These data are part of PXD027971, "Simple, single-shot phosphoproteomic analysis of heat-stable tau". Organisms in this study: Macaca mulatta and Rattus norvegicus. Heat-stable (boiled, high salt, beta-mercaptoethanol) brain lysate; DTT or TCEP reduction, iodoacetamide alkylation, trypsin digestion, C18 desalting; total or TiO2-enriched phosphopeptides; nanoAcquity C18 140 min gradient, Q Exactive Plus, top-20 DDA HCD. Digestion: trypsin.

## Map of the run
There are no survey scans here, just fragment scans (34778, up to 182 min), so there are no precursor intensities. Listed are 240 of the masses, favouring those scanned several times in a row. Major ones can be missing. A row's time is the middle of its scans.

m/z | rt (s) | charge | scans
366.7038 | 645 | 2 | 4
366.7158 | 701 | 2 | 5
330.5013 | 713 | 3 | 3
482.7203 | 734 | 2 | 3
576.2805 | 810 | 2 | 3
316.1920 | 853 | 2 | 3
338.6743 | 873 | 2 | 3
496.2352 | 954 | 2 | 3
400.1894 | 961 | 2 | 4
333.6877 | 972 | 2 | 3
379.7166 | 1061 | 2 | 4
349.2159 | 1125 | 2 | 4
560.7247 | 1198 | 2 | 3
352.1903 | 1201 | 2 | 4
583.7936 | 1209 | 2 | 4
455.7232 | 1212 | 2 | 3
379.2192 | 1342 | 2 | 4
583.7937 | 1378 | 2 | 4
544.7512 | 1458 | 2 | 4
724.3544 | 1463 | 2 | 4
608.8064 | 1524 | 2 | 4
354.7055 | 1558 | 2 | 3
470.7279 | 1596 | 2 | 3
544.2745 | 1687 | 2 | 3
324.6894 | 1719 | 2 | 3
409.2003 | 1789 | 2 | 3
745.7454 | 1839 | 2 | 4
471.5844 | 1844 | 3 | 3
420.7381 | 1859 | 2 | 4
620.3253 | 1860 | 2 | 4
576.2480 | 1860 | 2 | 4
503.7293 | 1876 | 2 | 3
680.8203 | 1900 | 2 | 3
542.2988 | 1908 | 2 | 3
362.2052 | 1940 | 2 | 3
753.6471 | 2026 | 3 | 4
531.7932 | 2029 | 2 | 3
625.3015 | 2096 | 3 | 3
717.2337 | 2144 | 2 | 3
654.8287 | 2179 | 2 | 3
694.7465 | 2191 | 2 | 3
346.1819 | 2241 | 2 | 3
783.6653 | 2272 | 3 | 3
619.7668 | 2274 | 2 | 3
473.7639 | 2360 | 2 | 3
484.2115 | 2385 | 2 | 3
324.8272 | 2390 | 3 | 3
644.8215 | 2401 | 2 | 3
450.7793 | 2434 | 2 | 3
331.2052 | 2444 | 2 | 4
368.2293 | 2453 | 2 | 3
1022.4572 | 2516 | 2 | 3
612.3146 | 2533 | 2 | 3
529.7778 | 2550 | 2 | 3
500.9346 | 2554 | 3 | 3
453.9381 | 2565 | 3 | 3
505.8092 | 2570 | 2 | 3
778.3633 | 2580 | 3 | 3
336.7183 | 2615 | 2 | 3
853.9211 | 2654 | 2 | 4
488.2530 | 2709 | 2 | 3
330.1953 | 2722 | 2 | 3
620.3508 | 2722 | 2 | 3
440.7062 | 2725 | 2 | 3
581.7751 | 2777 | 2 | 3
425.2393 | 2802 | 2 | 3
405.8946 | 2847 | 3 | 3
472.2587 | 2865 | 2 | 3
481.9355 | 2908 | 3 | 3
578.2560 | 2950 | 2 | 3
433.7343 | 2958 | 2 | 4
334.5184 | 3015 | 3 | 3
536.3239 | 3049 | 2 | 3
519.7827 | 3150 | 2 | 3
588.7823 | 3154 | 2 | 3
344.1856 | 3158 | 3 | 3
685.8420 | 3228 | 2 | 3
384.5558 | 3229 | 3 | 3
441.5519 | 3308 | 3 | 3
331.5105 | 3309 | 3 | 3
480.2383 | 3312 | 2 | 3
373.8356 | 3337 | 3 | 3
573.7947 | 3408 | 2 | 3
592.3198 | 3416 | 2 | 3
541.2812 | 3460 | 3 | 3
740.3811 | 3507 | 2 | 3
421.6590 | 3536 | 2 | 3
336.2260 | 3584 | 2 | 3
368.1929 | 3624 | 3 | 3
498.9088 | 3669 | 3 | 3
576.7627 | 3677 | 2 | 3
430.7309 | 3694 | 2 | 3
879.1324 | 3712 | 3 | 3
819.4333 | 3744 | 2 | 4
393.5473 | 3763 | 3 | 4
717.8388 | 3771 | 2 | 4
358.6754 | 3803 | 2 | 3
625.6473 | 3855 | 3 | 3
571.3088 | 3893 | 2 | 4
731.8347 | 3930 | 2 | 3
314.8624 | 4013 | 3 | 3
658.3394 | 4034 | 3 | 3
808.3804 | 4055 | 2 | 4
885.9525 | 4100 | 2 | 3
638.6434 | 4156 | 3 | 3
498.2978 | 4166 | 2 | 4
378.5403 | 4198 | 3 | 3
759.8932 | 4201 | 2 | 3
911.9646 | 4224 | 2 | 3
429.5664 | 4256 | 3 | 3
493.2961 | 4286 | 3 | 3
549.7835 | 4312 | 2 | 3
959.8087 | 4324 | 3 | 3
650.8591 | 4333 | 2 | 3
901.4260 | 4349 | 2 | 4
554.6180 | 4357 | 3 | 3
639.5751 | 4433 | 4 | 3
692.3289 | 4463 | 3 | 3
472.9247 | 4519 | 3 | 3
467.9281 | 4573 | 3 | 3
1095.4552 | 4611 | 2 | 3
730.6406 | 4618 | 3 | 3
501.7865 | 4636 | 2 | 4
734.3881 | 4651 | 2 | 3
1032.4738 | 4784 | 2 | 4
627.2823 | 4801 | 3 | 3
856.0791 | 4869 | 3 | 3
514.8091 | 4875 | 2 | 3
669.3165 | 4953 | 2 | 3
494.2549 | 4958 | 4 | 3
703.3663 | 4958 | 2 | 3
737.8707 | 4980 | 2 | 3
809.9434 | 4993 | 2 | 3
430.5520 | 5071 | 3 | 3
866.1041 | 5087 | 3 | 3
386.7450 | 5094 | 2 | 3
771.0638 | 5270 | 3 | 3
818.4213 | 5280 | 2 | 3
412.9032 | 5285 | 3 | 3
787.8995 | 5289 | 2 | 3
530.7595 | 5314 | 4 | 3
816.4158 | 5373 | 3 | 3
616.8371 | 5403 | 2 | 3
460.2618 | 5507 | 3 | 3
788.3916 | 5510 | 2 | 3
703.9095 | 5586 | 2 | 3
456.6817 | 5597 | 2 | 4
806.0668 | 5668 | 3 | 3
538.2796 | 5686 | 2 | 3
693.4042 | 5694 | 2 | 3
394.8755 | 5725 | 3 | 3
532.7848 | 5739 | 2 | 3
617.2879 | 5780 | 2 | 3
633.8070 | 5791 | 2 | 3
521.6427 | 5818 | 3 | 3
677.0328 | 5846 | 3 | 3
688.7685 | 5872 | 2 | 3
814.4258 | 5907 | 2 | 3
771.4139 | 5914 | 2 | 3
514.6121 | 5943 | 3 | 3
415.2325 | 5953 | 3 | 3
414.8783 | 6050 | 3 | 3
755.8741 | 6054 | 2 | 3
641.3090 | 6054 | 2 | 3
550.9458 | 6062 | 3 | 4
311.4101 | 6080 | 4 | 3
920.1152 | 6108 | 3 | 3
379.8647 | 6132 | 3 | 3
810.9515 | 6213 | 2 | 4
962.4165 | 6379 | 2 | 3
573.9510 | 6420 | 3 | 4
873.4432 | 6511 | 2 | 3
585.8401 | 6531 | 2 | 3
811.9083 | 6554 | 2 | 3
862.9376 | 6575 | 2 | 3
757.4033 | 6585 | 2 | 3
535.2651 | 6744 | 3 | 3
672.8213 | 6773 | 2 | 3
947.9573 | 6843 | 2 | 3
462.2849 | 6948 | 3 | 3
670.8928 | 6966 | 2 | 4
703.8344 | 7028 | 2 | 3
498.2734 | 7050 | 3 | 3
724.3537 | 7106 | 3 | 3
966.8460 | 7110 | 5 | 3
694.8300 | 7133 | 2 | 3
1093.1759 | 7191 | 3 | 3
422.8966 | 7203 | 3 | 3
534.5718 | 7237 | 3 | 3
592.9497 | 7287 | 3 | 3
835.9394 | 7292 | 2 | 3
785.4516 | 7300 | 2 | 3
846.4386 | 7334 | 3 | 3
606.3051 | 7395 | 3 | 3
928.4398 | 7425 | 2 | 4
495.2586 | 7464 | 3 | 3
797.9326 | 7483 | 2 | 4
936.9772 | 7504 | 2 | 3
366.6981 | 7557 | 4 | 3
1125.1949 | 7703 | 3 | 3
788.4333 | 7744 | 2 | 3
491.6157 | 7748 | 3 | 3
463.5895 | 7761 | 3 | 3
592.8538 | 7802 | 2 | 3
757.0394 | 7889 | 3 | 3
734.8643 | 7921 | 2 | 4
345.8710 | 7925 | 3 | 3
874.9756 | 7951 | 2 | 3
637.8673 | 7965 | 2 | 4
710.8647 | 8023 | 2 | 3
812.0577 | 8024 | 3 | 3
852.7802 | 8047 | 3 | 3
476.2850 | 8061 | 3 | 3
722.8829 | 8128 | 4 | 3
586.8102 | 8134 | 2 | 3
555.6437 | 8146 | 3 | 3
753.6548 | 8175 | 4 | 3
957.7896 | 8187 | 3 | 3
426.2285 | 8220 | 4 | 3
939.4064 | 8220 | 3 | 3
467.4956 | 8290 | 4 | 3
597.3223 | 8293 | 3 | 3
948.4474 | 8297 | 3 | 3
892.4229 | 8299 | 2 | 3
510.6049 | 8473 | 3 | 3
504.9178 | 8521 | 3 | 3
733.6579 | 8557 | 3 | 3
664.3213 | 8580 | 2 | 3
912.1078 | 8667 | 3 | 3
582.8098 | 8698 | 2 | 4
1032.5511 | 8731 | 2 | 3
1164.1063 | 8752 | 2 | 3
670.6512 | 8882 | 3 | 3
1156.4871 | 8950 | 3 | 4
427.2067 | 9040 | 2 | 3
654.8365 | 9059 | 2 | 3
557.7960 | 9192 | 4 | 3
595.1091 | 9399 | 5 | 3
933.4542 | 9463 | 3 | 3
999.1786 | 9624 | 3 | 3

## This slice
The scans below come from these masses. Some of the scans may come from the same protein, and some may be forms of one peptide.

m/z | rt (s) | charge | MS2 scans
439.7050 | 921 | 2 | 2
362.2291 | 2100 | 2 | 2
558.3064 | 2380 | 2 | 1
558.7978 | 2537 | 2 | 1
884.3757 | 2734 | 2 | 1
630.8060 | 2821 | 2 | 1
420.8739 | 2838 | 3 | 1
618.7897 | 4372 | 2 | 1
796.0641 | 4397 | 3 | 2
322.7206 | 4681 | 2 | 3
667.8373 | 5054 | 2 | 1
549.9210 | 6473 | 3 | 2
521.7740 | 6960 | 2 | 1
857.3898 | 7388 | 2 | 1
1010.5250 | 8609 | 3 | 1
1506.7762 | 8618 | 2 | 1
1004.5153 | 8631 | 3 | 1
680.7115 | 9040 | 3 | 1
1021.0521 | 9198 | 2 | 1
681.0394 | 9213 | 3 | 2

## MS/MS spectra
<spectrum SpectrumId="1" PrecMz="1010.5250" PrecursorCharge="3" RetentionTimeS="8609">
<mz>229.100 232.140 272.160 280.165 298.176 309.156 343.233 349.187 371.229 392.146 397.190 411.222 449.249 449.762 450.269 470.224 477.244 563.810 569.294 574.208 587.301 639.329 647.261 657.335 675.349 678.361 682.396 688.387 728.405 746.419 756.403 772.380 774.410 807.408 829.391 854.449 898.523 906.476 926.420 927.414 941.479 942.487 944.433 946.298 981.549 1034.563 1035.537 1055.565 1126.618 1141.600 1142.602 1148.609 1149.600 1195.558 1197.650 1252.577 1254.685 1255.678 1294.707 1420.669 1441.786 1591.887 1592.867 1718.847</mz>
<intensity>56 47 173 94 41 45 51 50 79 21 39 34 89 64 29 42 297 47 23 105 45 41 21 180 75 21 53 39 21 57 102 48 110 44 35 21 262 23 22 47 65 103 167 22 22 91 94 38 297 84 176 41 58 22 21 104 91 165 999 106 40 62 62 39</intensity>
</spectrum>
Peptide call: SLAVSEGQGDPPGGPAP[+15.9949]TVPAPMPLAEVELK via the M+2 peak
How sure: 0.45
Close rivals: SLAVSEGQGDPPGGP[+15.9949]APTVPAPMPLAEVELK via the M+2 peak [0.35]; SLAVSEGQGDPP[+15.9949]GGPAPTVPAPMPLAEVELK via the M+2 peak [0.05]
Same sequence; the site is what is uncertain.
Labelled peaks for the leading candidate:
| m/z | ion |
|---|---|
| 229.100 | int PM |
| 272.160 | b(3) |
| 280.165 | int TVP-H2O |
| 298.176 | int TVP |
| 309.156 | int PPGG |
| 343.233 | a(4) |
| 371.229 | b(4) |
| 397.190 | int PAPM |
| 411.222 | int P[+15.9949]TVP |
| 449.762 | y(8)++ |
| 477.244 | int PPGGPA |
| 563.810 | y(10)++ |
| 569.294 | b(6)-H2O |
| 587.301 | b(6) |
| 639.329 | int PLAEVE |
| 688.387 | y(6) |
| 772.380 | b(8) |
| 898.523 | y(8) |
| 926.420 | b(10)-H2O |
| 927.414 | b(10)-NH3 |
| 944.433 | b(10) |
| 1126.618 | y(10) |
| 1195.558 | b(13) |
| 1197.650 | y(11) |
| 1252.577 | b(14) |
| 1294.707 | y(12) |
| 1420.669 | b(16) |

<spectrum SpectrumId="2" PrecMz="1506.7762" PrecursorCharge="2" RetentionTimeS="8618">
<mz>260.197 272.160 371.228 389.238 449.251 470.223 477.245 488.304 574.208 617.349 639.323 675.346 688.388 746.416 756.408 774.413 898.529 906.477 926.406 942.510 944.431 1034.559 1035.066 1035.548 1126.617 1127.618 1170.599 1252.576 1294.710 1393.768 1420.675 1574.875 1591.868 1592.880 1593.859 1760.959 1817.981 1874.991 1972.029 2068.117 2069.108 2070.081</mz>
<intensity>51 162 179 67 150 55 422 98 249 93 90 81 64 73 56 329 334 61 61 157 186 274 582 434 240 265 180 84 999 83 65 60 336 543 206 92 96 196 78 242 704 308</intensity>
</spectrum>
Peptide call: SLAVSEGQGDPPGGPAPTVPAPMPLAEVELK via the M+1 peak
How sure: 0.90
Labelled peaks:
| m/z | ion |
|---|---|
| 260.197 | y(2) |
| 272.160 | b(3) |
| 371.228 | b(4) |
| 389.238 | y(3) |
| 477.245 | int PPGGPA |
| 488.304 | y(4) |
| 617.349 | y(5) |
| 688.388 | y(6) |
| 898.529 | y(8) |
| 926.406 | b(10)-H2O |
| 944.431 | b(10) |
| 1034.559 | y(21)++ |
| 1035.066 | y(21)++ iso1 |
| 1126.617 | y(10) |
| 1127.618 | y(10) iso1 |
| 1252.576 | b(14) |
| 1294.710 | y(12) |
| 1393.768 | y(13) |
| 1420.675 | b(16) |
| 1591.868 | y(15) |
| 1592.880 | y(15) iso1 |
| 2068.117 | y(21) |
| 2069.108 | y(21) iso1 |

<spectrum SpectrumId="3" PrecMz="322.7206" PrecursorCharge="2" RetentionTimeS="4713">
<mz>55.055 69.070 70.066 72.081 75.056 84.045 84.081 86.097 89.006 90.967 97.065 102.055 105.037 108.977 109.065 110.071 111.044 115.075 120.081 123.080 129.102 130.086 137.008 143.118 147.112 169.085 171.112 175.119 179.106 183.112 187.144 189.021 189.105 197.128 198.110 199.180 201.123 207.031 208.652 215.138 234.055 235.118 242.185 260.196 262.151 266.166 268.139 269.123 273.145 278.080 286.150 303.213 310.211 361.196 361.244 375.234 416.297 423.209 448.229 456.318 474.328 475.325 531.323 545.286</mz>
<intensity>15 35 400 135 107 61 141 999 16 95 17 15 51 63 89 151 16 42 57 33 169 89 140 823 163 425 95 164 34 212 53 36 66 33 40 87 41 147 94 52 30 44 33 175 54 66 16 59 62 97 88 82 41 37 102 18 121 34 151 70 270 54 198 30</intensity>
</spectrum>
Peptide call: unassigned

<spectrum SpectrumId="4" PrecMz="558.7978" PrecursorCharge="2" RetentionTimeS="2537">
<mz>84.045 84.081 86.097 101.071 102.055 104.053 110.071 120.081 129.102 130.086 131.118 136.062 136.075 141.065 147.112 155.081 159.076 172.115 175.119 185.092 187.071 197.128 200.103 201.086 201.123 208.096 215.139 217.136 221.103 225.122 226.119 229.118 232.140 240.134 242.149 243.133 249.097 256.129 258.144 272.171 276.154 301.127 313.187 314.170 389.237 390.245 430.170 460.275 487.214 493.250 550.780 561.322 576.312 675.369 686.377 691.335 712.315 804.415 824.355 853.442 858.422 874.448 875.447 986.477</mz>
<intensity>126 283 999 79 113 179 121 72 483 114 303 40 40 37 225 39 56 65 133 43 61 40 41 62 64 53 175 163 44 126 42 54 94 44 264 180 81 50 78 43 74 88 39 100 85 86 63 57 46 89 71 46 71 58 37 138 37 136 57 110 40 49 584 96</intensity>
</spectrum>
Peptide call: LQAENTALQ[+0.9840]K
How sure: 0.99
Labelled peaks:
| m/z | ion |
|---|---|
| 84.045 | imm. E-H2O |
| 84.081 | imm. K-NH3 |
| 86.097 | imm. L/I |
| 101.071 | imm. Q |
| 102.055 | imm. E |
| 129.102 | y(1)-H2O |
| 130.086 | y(1)-NH3 |
| 147.112 | y(1) |
| 200.103 | int QA |
| 201.086 | int AE |
| 215.139 | int LQ[+0.9840]-CO |
| 225.122 | b(2)-NH3 |
| 242.149 | b(2) |
| 243.133 | int LQ[+0.9840] |
| 258.144 | y(2)-H2O |
| 276.154 | y(2) |
| 313.187 | b(3) |
| 314.170 | int ALQ[+0.9840] |
| 389.237 | y(3) |
| 460.275 | y(4) |
| 493.250 | y(9)-H2O++ |
| 561.322 | y(5) |
| 675.369 | y(6) |
| 804.415 | y(7) |
| 858.422 | y(8)-NH3 |
| 875.447 | y(8) |
| 986.477 | y(9)-NH3 |

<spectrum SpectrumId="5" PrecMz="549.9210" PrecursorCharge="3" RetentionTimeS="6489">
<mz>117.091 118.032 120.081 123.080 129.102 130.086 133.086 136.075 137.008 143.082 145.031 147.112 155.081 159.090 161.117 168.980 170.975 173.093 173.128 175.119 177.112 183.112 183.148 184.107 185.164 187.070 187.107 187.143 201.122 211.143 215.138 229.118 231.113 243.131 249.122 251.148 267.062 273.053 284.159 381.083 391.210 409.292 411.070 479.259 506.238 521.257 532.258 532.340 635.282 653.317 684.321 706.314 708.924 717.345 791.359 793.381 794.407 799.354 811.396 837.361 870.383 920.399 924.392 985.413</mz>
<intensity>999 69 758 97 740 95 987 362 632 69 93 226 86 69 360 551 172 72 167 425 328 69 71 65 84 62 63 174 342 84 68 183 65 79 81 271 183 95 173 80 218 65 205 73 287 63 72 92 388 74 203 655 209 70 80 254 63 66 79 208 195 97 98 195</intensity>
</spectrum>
Peptide call: HLEVSSASMAEDLCR
How sure: 0.99
Labelled peaks:
| m/z | ion |
|---|---|
| 175.119 | y(1) |
| 251.148 | b(2) |
| 391.210 | y(3) |
| 479.259 | b(4) |
| 506.238 | y(4) |
| 635.282 | y(5) |
| 653.317 | b(6) |
| 706.314 | y(6) |
| 793.381 | b(8)-H2O |
| 811.396 | b(8) |
| 837.361 | y(7) |
| 924.392 | y(8) |

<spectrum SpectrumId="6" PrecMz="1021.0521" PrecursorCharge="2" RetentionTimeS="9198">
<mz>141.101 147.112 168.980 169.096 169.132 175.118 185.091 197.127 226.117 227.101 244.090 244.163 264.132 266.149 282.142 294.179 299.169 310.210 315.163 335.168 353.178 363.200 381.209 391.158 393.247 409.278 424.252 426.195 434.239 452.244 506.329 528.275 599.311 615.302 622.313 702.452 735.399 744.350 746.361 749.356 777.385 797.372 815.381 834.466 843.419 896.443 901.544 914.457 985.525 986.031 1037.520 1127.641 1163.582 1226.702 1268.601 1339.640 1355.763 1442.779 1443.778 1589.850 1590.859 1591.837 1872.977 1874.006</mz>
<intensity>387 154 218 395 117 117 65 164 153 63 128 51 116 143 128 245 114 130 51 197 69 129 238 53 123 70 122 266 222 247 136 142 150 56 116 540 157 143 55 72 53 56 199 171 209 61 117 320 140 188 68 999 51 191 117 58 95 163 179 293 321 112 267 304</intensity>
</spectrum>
Peptide call: APPSVFSEVPQ[+0.9840]AQPVLVFK
How sure: 0.95
Labelled peaks:
| m/z | ion |
|---|---|
| 141.101 | a(2) |
| 147.112 | y(1) |
| 169.096 | b(2) |
| 169.132 | int VP-CO |
| 185.091 | int PS |
| 197.127 | int VP |
| 226.117 | int QP |
| 227.101 | int PQ[+0.9840] |
| 264.132 | int PPS-H2O |
| 266.149 | b(3) |
| 282.142 | int PPS |
| 294.179 | y(2) |
| 310.210 | int PVL |
| 335.168 | b(4)-H2O |
| 353.178 | b(4) |
| 381.209 | int PPSV |
| 393.247 | y(3) |
| 409.278 | int PVLV |
| 424.252 | a(5) |
| 426.195 | int PQ[+0.9840]AQ |
| 434.239 | b(5)-H2O |
| 452.244 | b(5) |
| 506.329 | y(4) |
| 528.275 | int PPSVF |
| 599.311 | b(6) |
| 622.313 | int PQ[+0.9840]AQPV |
| 702.452 | y(6) |
| 797.372 | b(8)-H2O |
| 815.381 | b(8) |
| 896.443 | b(9)-H2O |
| 901.544 | y(8) |
| 914.457 | b(9) |
| 985.525 | y(18)++ |
| 986.031 | y(18)++ iso1 |
| 1127.641 | y(10) |
| 1226.702 | y(11) |
| 1339.640 | b(13) |
| 1355.763 | y(12) |
| 1442.779 | y(13) |
| 1443.778 | y(13) iso1 |
| 1589.850 | y(14) |
| 1590.859 | y(14) iso1 |
| 1872.977 | y(17) |

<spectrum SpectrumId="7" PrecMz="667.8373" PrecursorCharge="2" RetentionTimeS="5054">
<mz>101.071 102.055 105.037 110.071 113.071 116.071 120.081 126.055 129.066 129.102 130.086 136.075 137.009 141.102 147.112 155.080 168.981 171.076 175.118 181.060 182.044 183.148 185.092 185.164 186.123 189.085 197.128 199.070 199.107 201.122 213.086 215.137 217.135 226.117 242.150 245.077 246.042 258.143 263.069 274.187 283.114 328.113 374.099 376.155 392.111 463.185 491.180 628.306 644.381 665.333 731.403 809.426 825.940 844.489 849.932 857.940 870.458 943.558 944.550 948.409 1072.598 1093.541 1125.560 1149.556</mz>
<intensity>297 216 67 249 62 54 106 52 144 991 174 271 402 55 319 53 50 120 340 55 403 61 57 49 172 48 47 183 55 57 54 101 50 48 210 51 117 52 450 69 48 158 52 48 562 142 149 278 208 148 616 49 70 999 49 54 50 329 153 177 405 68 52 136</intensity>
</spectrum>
Peptide call: DM[+15.9949]EVLSQEIVR
How sure: 0.99
Labelled peaks:
| m/z | ion |
|---|---|
| 101.071 | imm. Q |
| 102.055 | imm. E |
| 175.118 | y(1) |
| 199.070 | b(2)-CH4SO |
| 263.069 | b(2) |
| 274.187 | y(2) |
| 328.113 | b(3)-CH4SO |
| 374.099 | b(3)-H2O |
| 376.155 | int M[+15.9949]EV |
| 392.111 | b(3) |
| 463.185 | a(4) |
| 491.180 | b(4) |
| 644.381 | y(5) |
| 731.403 | y(6) |
| 844.489 | y(7) |
| 943.558 | y(8) |
| 948.409 | b(8) |
| 1072.598 | y(9) |

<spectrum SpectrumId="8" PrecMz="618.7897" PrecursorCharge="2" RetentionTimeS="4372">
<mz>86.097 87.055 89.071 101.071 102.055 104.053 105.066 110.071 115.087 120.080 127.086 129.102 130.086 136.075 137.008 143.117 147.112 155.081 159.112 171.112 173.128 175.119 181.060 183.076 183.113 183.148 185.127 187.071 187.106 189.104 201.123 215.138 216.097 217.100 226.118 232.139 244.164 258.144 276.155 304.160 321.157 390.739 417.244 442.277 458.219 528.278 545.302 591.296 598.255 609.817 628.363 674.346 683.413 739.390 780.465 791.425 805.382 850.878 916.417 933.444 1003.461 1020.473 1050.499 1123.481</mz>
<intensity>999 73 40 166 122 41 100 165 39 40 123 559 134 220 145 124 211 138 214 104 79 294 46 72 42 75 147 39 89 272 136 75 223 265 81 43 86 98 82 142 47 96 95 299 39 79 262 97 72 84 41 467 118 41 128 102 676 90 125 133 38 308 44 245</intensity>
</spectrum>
Peptide call: LCSQMEQLER
How sure: 0.99
Labelled peaks:
| m/z | ion |
|---|---|
| 86.097 | imm. L/I |
| 101.071 | imm. Q |
| 102.055 | imm. E |
| 104.053 | imm. M |
| 175.119 | y(1) |
| 189.104 | a(2) |
| 216.097 | int SQ |
| 217.100 | b(2) |
| 304.160 | y(2) |
| 417.244 | y(3) |
| 458.219 | y(7)-H2O++ |
| 528.278 | y(4)-NH3 |
| 545.302 | y(4) |
| 674.346 | y(5) |
| 805.382 | y(6) |
| 916.417 | y(7)-NH3 |
| 933.444 | y(7) |
| 1020.473 | y(8) |
| 1123.481 | y(9) |

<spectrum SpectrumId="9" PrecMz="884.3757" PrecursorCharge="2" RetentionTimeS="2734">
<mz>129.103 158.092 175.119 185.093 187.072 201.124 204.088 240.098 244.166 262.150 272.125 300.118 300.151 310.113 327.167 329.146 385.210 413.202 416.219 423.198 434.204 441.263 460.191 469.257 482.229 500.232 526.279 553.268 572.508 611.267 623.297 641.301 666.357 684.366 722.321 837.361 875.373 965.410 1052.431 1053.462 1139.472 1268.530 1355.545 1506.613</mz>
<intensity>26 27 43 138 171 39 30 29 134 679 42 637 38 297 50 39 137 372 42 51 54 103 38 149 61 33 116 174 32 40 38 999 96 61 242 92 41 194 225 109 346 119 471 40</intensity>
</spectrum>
Peptide call: [+42.0106]-AADISESSGADC[+57.0215]KGDSR
How sure: 0.99
Labelled peaks:
| m/z | ion |
|---|---|
| 158.092 | y(1)-NH3 |
| 175.119 | y(1) |
| 185.093 | b(2) |
| 187.072 | int AD |
| 201.124 | int IS |
| 262.150 | y(2) |
| 272.125 | a(3) |
| 300.118 | b(3) |
| 385.210 | a(4) |
| 413.202 | b(4) |
| 434.204 | y(4) |
| 482.229 | b(5)-H2O |
| 500.232 | b(5) |
| 611.267 | b(6)-H2O |
| 722.321 | y(6) |
| 837.361 | y(7) |
| 875.373 | precursor-H2O++ |
| 965.410 | y(9) |
| 1052.431 | y(10) |
| 1139.472 | y(11) |
| 1268.530 | y(12) |
| 1355.545 | y(13) |
| 1506.613 | b(15) |

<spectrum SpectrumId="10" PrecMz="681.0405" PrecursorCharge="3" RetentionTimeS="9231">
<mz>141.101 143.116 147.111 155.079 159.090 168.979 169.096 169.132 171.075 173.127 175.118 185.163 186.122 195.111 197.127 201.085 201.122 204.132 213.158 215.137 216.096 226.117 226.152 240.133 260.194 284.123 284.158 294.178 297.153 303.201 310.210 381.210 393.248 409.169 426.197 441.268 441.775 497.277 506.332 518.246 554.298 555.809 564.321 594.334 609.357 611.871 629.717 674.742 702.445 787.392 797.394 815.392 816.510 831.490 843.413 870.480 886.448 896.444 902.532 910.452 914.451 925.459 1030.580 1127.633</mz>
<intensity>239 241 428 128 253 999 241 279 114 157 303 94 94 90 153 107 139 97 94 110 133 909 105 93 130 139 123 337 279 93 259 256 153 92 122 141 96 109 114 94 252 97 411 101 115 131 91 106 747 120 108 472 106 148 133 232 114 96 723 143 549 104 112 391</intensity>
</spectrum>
The same neutral mass as scan 6, at another charge. A modification may sit on another residue here, which would move the fragments between the two sites. Shared peaks include that scan's b(8), b(9), y(1), y(2), y(3), y(4), y(6) and y(10).
Peptide call: APPSVFSEVPQAQ[+0.9840]PVLVFK
How sure: 0.99
Labelled peaks:
| m/z | ion |
|---|---|
| 141.101 | a(2) |
| 147.111 | y(1) |
| 169.096 | b(2) |
| 185.163 | int VL-CO |
| 195.111 | int PP |
| 197.127 | y(3)++ |
| 201.085 | int AQ[+0.9840] |
| 213.158 | int VL |
| 226.117 | int PQ |
| 284.158 | int PSV |
| 294.178 | y(2) |
| 297.153 | int PQA |
| 303.201 | y(5)++ |
| 310.210 | int PVL |
| 381.210 | int PPSV |
| 393.248 | y(3) |
| 426.197 | int PQAQ[+0.9840] |
| 506.332 | y(4) |
| 555.809 | y(10)-NH3++ |
| 564.321 | y(10)++ |
| 702.445 | y(6) |
| 787.392 | a(8) |
| 815.392 | b(8) |
| 831.490 | y(7) |
| 896.444 | b(9)-H2O |
| 902.532 | y(8) |
| 914.451 | b(9) |
| 1030.580 | y(9) |
| 1127.633 | y(10) |

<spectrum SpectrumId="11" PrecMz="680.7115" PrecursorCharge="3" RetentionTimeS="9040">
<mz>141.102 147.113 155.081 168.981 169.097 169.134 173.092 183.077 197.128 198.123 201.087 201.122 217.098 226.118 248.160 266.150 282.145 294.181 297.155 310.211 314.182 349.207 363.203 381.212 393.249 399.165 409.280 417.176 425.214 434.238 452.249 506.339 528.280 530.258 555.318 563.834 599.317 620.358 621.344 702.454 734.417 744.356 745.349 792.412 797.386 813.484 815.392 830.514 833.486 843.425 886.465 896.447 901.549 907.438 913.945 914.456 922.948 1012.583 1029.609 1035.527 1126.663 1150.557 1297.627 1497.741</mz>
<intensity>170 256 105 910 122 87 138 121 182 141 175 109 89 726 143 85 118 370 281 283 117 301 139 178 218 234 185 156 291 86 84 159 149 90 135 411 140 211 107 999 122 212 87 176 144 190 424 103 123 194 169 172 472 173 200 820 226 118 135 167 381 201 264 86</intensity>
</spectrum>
Against scan 6, the neutral mass is about 0.98 Da lighter. Shared peaks include that scan's b(6), b(8), b(9), y(1), y(2), y(3), y(6) and y(8). Moved by the same mass: scan 6's y(10) to 1126.663.
Peptide call: APPSVFSEVPQAQPVLVFK
How sure: 0.99
Labelled peaks:
| m/z | ion |
|---|---|
| 141.102 | a(2) |
| 147.113 | y(1) |
| 169.097 | b(2) |
| 197.128 | y(3)++ |
| 198.123 | int PQ-CO |
| 226.118 | int PQ |
| 266.150 | b(3) |
| 282.145 | int PPS |
| 294.181 | y(2) |
| 297.155 | int PQA |
| 310.211 | int PVL |
| 381.212 | int PPSV |
| 393.249 | y(3) |
| 409.280 | int PVLV |
| 425.214 | int PQAQ |
| 434.238 | b(5)-H2O |
| 452.249 | b(5) |
| 528.280 | int PPSVF |
| 555.318 | y(10)-NH3++ |
| 563.834 | y(10)++ |
| 599.317 | b(6) |
| 702.454 | y(6) |
| 797.386 | b(8)-H2O |
| 813.484 | y(7)-NH3 |
| 815.392 | b(8) |
| 830.514 | y(7) |
| 886.465 | a(9) |
| 896.447 | b(9)-H2O |
| 901.549 | y(8) |
| 914.456 | b(9) |
| 1012.583 | y(9)-NH3 |
| 1029.609 | y(9) |
| 1126.663 | y(10) |

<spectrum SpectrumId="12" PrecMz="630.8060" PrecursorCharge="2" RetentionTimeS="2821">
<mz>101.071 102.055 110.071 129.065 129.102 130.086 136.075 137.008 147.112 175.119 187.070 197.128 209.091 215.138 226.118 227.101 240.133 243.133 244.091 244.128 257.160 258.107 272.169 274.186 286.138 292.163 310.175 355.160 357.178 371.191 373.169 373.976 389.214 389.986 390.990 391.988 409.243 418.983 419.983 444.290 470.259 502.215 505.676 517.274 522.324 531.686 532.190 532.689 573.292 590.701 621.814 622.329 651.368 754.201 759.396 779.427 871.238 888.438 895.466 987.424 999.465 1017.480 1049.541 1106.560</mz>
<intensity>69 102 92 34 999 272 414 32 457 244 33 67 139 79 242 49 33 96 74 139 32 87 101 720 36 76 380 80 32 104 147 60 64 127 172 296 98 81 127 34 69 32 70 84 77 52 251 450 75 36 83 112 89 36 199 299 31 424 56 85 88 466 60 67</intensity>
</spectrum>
Peptide call: DKEEELQDVR
How sure: 0.99
Labelled peaks:
| m/z | ion |
|---|---|
| 101.071 | imm. Q |
| 102.055 | imm. E |
| 175.119 | y(1) |
| 226.118 | b(2)-H2O |
| 227.101 | b(2)-NH3 |
| 244.128 | b(2) |
| 257.160 | y(2)-NH3 |
| 274.186 | y(2) |
| 355.160 | b(3)-H2O |
| 357.178 | int LQD |
| 371.191 | int ELQ |
| 373.169 | b(3) |
| 389.214 | y(3) |
| 502.215 | b(4) |
| 517.274 | y(4) |
| 573.292 | y(9)++ |
| 759.396 | y(6) |
| 888.438 | y(7) |
| 987.424 | b(8) |
| 999.465 | y(8)-H2O |
| 1017.480 | y(8) |

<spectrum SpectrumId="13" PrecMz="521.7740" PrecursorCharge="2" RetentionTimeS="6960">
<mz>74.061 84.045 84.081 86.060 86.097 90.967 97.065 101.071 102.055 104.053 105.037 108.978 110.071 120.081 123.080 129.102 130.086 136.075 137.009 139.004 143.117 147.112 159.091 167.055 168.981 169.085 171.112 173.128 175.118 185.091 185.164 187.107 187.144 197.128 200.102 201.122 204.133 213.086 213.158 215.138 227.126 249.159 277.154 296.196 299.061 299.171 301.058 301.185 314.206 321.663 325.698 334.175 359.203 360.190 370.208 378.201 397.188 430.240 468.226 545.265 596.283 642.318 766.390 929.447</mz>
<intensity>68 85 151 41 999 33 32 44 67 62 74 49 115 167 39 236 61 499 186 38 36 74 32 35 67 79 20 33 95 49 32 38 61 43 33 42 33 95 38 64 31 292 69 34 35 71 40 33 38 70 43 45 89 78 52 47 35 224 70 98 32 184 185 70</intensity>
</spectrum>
Peptide call: LYGIQAFCK
How sure: 0.95
Labelled peaks:
| m/z | ion |
|---|---|
| 84.045 | imm. Q-NH3 |
| 84.081 | imm. K-NH3 |
| 86.097 | imm. L/I |
| 101.071 | imm. Q |
| 120.081 | imm. F |
| 129.102 | y(1)-H2O |
| 130.086 | y(1)-NH3 |
| 136.075 | imm. Y |
| 143.117 | int GI-CO |
| 147.112 | y(1) |
| 171.112 | int GI |
| 200.102 | int QA |
| 249.159 | a(2) |
| 277.154 | b(2) |
| 299.171 | int GIQ |
| 334.175 | b(3) |
| 370.208 | int GIQA |
| 397.188 | y(3) |
| 468.226 | y(4) |
| 596.283 | y(5) |
| 766.390 | y(7) |
| 929.447 | y(8) |

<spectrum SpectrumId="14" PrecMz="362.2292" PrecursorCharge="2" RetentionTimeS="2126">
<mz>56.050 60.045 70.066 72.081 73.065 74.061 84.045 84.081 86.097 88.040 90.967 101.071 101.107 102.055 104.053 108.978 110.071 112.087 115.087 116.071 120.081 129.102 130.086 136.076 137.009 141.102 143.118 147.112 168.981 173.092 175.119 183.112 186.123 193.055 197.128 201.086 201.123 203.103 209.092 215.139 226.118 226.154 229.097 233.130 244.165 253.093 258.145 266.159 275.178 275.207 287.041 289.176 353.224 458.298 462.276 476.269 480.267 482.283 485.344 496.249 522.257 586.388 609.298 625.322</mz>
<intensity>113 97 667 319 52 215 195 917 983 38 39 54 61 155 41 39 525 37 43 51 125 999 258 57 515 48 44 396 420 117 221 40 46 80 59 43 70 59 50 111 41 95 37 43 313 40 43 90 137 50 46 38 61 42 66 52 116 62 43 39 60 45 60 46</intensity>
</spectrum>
Peptide call: no confident match

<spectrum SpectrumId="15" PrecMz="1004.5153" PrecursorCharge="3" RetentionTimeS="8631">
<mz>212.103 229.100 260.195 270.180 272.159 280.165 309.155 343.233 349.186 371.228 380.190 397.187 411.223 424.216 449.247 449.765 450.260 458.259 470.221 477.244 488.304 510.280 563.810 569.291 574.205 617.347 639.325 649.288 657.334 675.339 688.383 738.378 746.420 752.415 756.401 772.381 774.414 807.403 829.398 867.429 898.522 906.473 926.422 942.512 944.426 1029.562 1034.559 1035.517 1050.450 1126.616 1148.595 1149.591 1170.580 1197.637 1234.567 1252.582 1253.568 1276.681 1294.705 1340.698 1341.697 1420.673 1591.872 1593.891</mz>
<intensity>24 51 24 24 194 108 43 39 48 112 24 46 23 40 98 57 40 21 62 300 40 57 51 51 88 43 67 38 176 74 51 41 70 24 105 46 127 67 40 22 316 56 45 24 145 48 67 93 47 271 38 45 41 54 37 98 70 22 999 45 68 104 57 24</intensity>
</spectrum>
Peptide call: SLAVSEGQGDPPGGPAPTVPAPMPLAEVELK
How sure: 0.99
Labelled peaks:
| m/z | ion |
|---|---|
| 212.103 | int PGG |
| 229.100 | int PM |
| 260.195 | y(2) |
| 272.159 | b(3) |
| 309.155 | int PPGG |
| 343.233 | a(4) |
| 371.228 | b(4) |
| 380.190 | int PGGPA |
| 397.187 | int PAPM |
| 411.223 | int PLAE |
| 449.765 | y(8)++ |
| 458.259 | b(5) |
| 477.244 | int PPGGPA |
| 488.304 | y(4) |
| 563.810 | y(10)++ |
| 569.291 | b(6)-H2O |
| 617.347 | y(5) |
| 688.383 | y(6) |
| 772.381 | b(8) |
| 829.398 | b(9) |
| 898.522 | y(8) |
| 926.422 | b(10)-H2O |
| 944.426 | b(10) |
| 1029.562 | y(9) |
| 1034.559 | y(21)++ |
| 1126.616 | y(10) |
| 1197.637 | y(11) |
| 1234.567 | b(14)-H2O |
| 1252.582 | b(14) |
| 1276.681 | y(12)-H2O |
| 1294.705 | y(12) |
| 1420.673 | b(16) |
| 1591.872 | y(15) |

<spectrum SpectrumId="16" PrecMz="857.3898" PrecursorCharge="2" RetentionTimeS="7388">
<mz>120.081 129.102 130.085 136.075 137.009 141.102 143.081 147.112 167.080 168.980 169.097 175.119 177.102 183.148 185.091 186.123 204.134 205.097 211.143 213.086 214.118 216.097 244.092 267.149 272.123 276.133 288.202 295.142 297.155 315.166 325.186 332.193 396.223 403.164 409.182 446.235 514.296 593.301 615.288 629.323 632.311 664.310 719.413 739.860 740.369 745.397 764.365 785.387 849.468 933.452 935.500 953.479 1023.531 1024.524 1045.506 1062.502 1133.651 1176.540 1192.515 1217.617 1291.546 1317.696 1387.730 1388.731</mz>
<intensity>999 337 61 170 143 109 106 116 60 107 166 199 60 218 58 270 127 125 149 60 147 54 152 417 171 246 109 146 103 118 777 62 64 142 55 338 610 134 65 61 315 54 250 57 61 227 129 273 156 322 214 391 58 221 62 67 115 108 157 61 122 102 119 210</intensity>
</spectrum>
Peptide call: FFNENEGMLWNQGK
How sure: 0.99
Labelled peaks:
| m/z | ion |
|---|---|
| 120.081 | imm. F |
| 129.102 | y(1)-H2O |
| 130.085 | y(1)-NH3 |
| 147.112 | y(1) |
| 186.123 | y(2)-H2O |
| 204.134 | y(2) |
| 267.149 | a(2) |
| 295.142 | b(2) |
| 315.166 | y(3)-NH3 |
| 332.193 | y(3) |
| 409.182 | b(3) |
| 446.235 | y(4) |
| 615.288 | y(5)-NH3 |
| 632.311 | y(5) |
| 745.397 | y(6) |
| 933.452 | y(8) |
| 1062.502 | y(9) |
| 1176.540 | y(10) |

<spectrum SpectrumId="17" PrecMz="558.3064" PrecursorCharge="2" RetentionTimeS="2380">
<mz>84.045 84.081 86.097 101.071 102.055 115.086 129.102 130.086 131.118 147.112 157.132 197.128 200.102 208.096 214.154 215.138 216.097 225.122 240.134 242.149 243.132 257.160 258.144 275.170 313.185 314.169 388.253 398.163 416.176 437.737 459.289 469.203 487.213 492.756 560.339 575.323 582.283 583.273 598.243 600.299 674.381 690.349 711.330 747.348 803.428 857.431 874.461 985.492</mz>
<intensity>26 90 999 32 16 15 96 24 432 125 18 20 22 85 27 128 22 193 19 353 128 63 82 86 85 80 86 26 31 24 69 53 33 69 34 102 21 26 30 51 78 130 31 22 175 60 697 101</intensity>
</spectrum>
Relative to scan 4, the neutral mass is about 0.98 Da lighter. Recurring here: that scan's b(2), b(3) and y(1). Moved by the same mass: that scan's y(2) to 275.170, y(3) to 388.253, y(4) to 459.289, y(5) to 560.339, y(6) to 674.381.
Peptide call: LQAENTALQK
How sure: 0.99
Labelled peaks:
| m/z | ion |
|---|---|
| 84.045 | imm. E-H2O |
| 84.081 | imm. K-NH3 |
| 86.097 | imm. L/I |
| 101.071 | imm. Q |
| 102.055 | imm. E |
| 129.102 | y(1)-H2O |
| 130.086 | y(1)-NH3 |
| 147.112 | y(1) |
| 200.102 | int QA |
| 214.154 | a(2) |
| 216.097 | int NT |
| 225.122 | b(2)-NH3 |
| 242.149 | b(2) |
| 257.160 | y(2)-H2O |
| 258.144 | y(2)-NH3 |
| 275.170 | y(2) |
| 313.185 | b(3) |
| 388.253 | y(3) |
| 416.176 | int AENT |
| 437.737 | y(8)++ |
| 459.289 | y(4) |
| 492.756 | y(9)-H2O++ |
| 560.339 | y(5) |
| 674.381 | y(6) |
| 711.330 | b(7)-NH3 |
| 803.428 | y(7) |
| 857.431 | y(8)-NH3 |
| 874.461 | y(8) |
| 985.492 | y(9)-NH3 |

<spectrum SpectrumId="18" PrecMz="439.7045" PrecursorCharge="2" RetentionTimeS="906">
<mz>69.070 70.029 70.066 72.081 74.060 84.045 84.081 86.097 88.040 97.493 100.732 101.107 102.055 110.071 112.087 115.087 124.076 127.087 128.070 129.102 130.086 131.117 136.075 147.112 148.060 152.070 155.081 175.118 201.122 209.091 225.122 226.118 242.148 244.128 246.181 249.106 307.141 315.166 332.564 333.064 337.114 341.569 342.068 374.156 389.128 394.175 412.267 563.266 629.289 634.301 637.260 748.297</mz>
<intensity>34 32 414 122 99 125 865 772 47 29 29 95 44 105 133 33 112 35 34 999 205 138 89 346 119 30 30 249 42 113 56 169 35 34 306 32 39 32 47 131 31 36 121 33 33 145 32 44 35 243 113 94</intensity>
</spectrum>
Peptide call: unidentified

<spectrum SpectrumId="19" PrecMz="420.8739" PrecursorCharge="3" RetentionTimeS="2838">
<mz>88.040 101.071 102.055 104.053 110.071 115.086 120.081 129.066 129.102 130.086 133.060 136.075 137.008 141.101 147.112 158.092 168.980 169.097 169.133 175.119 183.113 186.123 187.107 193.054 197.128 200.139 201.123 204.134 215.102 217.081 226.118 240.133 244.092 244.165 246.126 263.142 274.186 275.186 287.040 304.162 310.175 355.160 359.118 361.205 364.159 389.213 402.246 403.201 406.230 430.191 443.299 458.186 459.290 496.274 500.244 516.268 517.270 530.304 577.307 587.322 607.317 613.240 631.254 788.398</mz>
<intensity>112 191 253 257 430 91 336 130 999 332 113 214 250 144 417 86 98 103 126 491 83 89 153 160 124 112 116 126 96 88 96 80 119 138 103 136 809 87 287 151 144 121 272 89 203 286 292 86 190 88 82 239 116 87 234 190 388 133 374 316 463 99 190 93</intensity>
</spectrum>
The same neutral mass as scan 12, at another charge and at about the same time. Recurring here: scan 12's y(1), y(2), y(3) and y(4).
Peptide call: DKEEELQDVR
How sure: 0.99
Labelled peaks:
| m/z | ion |
|---|---|
| 88.040 | a(1) |
| 101.071 | imm. Q |
| 102.055 | imm. E |
| 158.092 | y(1)-NH3 |
| 175.119 | y(1) |
| 226.118 | b(2)-H2O |
| 274.186 | y(2) |
| 355.160 | b(3)-H2O |
| 364.159 | b(6)-NH3++ |
| 389.213 | y(3) |
| 500.244 | y(4)-NH3 |
| 517.270 | y(4) |
| 613.240 | b(5)-H2O |
| 631.254 | b(5) |

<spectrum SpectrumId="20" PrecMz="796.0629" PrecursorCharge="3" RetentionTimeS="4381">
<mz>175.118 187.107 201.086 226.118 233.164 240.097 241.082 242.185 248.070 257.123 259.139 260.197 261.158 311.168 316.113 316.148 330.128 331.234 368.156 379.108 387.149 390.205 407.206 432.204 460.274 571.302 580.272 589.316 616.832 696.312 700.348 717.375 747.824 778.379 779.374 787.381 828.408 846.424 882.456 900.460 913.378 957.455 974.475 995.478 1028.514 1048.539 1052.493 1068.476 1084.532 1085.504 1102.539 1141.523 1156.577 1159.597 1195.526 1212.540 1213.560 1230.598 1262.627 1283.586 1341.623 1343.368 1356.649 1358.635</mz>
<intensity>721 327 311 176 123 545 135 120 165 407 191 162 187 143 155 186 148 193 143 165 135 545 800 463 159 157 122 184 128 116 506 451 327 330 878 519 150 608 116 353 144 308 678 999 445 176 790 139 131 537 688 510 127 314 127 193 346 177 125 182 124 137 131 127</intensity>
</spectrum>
Peptide call: LKEAEESLQQQQQEQEEALK
How sure: 0.99
Labelled peaks:
| m/z | ion |
|---|---|
| 242.185 | b(2) |
| 260.197 | y(2) |
| 330.128 | int EAE |
| 331.234 | y(3) |
| 387.149 | int EQE |
| 460.274 | y(4) |
| 571.302 | b(5) |
| 589.316 | y(5) |
| 700.348 | b(6) |
| 717.375 | y(6) |
| 787.381 | b(7) |
| 828.408 | y(7)-H2O |
| 846.424 | y(7) |
| 882.456 | b(8)-H2O |
| 900.460 | b(8) |
| 957.455 | y(8)-NH3 |
| 974.475 | y(8) |
| 1028.514 | b(9) |
| 1084.532 | y(9)-H2O |
| 1085.504 | y(9)-NH3 |
| 1102.539 | y(9) |
| 1156.577 | b(10) |
| 1213.560 | y(10)-NH3 |
| 1230.598 | y(10) |
| 1341.623 | y(11)-NH3 |
| 1358.635 | y(11) |

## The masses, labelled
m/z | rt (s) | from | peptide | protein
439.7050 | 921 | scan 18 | no label | -
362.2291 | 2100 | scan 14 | no label | -
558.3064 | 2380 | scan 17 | LQAENTALQK | GRIP1-associated protein 1 (A0A8J8YEX6)
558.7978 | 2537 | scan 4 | LQAENTALQ[+0.9840]K | GRIP1-associated protein 1 (A0A8J8YEX6)
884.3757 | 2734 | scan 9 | [+42.0106]-AADISESSGADC[+57.0215]KGDSR | Density-regulated protein (G7N634)
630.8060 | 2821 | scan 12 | DKEEELQDVR | GRIP1-associated protein 1 (A0A8J8YEX6)
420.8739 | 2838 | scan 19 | DKEEELQDVR | GRIP1-associated protein 1 (A0A8J8YEX6)
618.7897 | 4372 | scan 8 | LCSQMEQLER | GRIP1-associated protein 1 (A0A8J8YEX6)
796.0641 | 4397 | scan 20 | LKEAEESLQQQQQEQEEALK | GRIP1-associated protein 1 (A0A8J8YEX6)
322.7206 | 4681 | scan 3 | no label | -
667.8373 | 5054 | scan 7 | DM[+15.9949]EVLSQEIVR | GRIP1-associated protein 1 (A0A8J8YEX6)
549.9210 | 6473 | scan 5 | HLEVSSASMAEDLCR | GRIP1-associated protein 1 (A0A8J8YEX6)
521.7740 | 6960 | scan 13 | LYGIQAFCK | GRPEL1
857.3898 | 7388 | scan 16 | FFNENEGMLWNQGK | a variant or close relative of TCEAL4
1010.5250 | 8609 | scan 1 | SLAVSEGQGDPPGGPAP[+15.9949]TVPAPMPLAEVELK via the M+2 peak (site uncertain) | GRIP1-associated protein 1 (A0A8J8YEX6)
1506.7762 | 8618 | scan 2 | SLAVSEGQGDPPGGPAPTVPAPMPLAEVELK via the M+1 peak | GRIP1-associated protein 1 (A0A8J8YEX6)
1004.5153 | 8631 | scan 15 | SLAVSEGQGDPPGGPAPTVPAPMPLAEVELK | GRIP1-associated protein 1 (A0A8J8YEX6)
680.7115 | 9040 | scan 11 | APPSVFSEVPQAQPVLVFK | Aspartate aminotransferase, cytoplasmic (G7N0W0)
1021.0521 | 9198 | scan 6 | APPSVFSEVPQ[+0.9840]AQPVLVFK | Aspartate aminotransferase, cytoplasmic (G7N0W0)
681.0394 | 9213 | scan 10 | APPSVFSEVPQAQ[+0.9840]PVLVFK | Aspartate aminotransferase, cytoplasmic (G7N0W0)

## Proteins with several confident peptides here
- Scans 1, 2, 4, 5, 7, 8, 12, 15, 17, 19 and 20: 7 peptides of GRIP1-associated protein 1 (EGK_20479, A0A8J8YEX6). These scans cover residues 103-112, 140-149, 165-195, 529-548, 560-569, 731-745 and 812-822 of its 841 residues.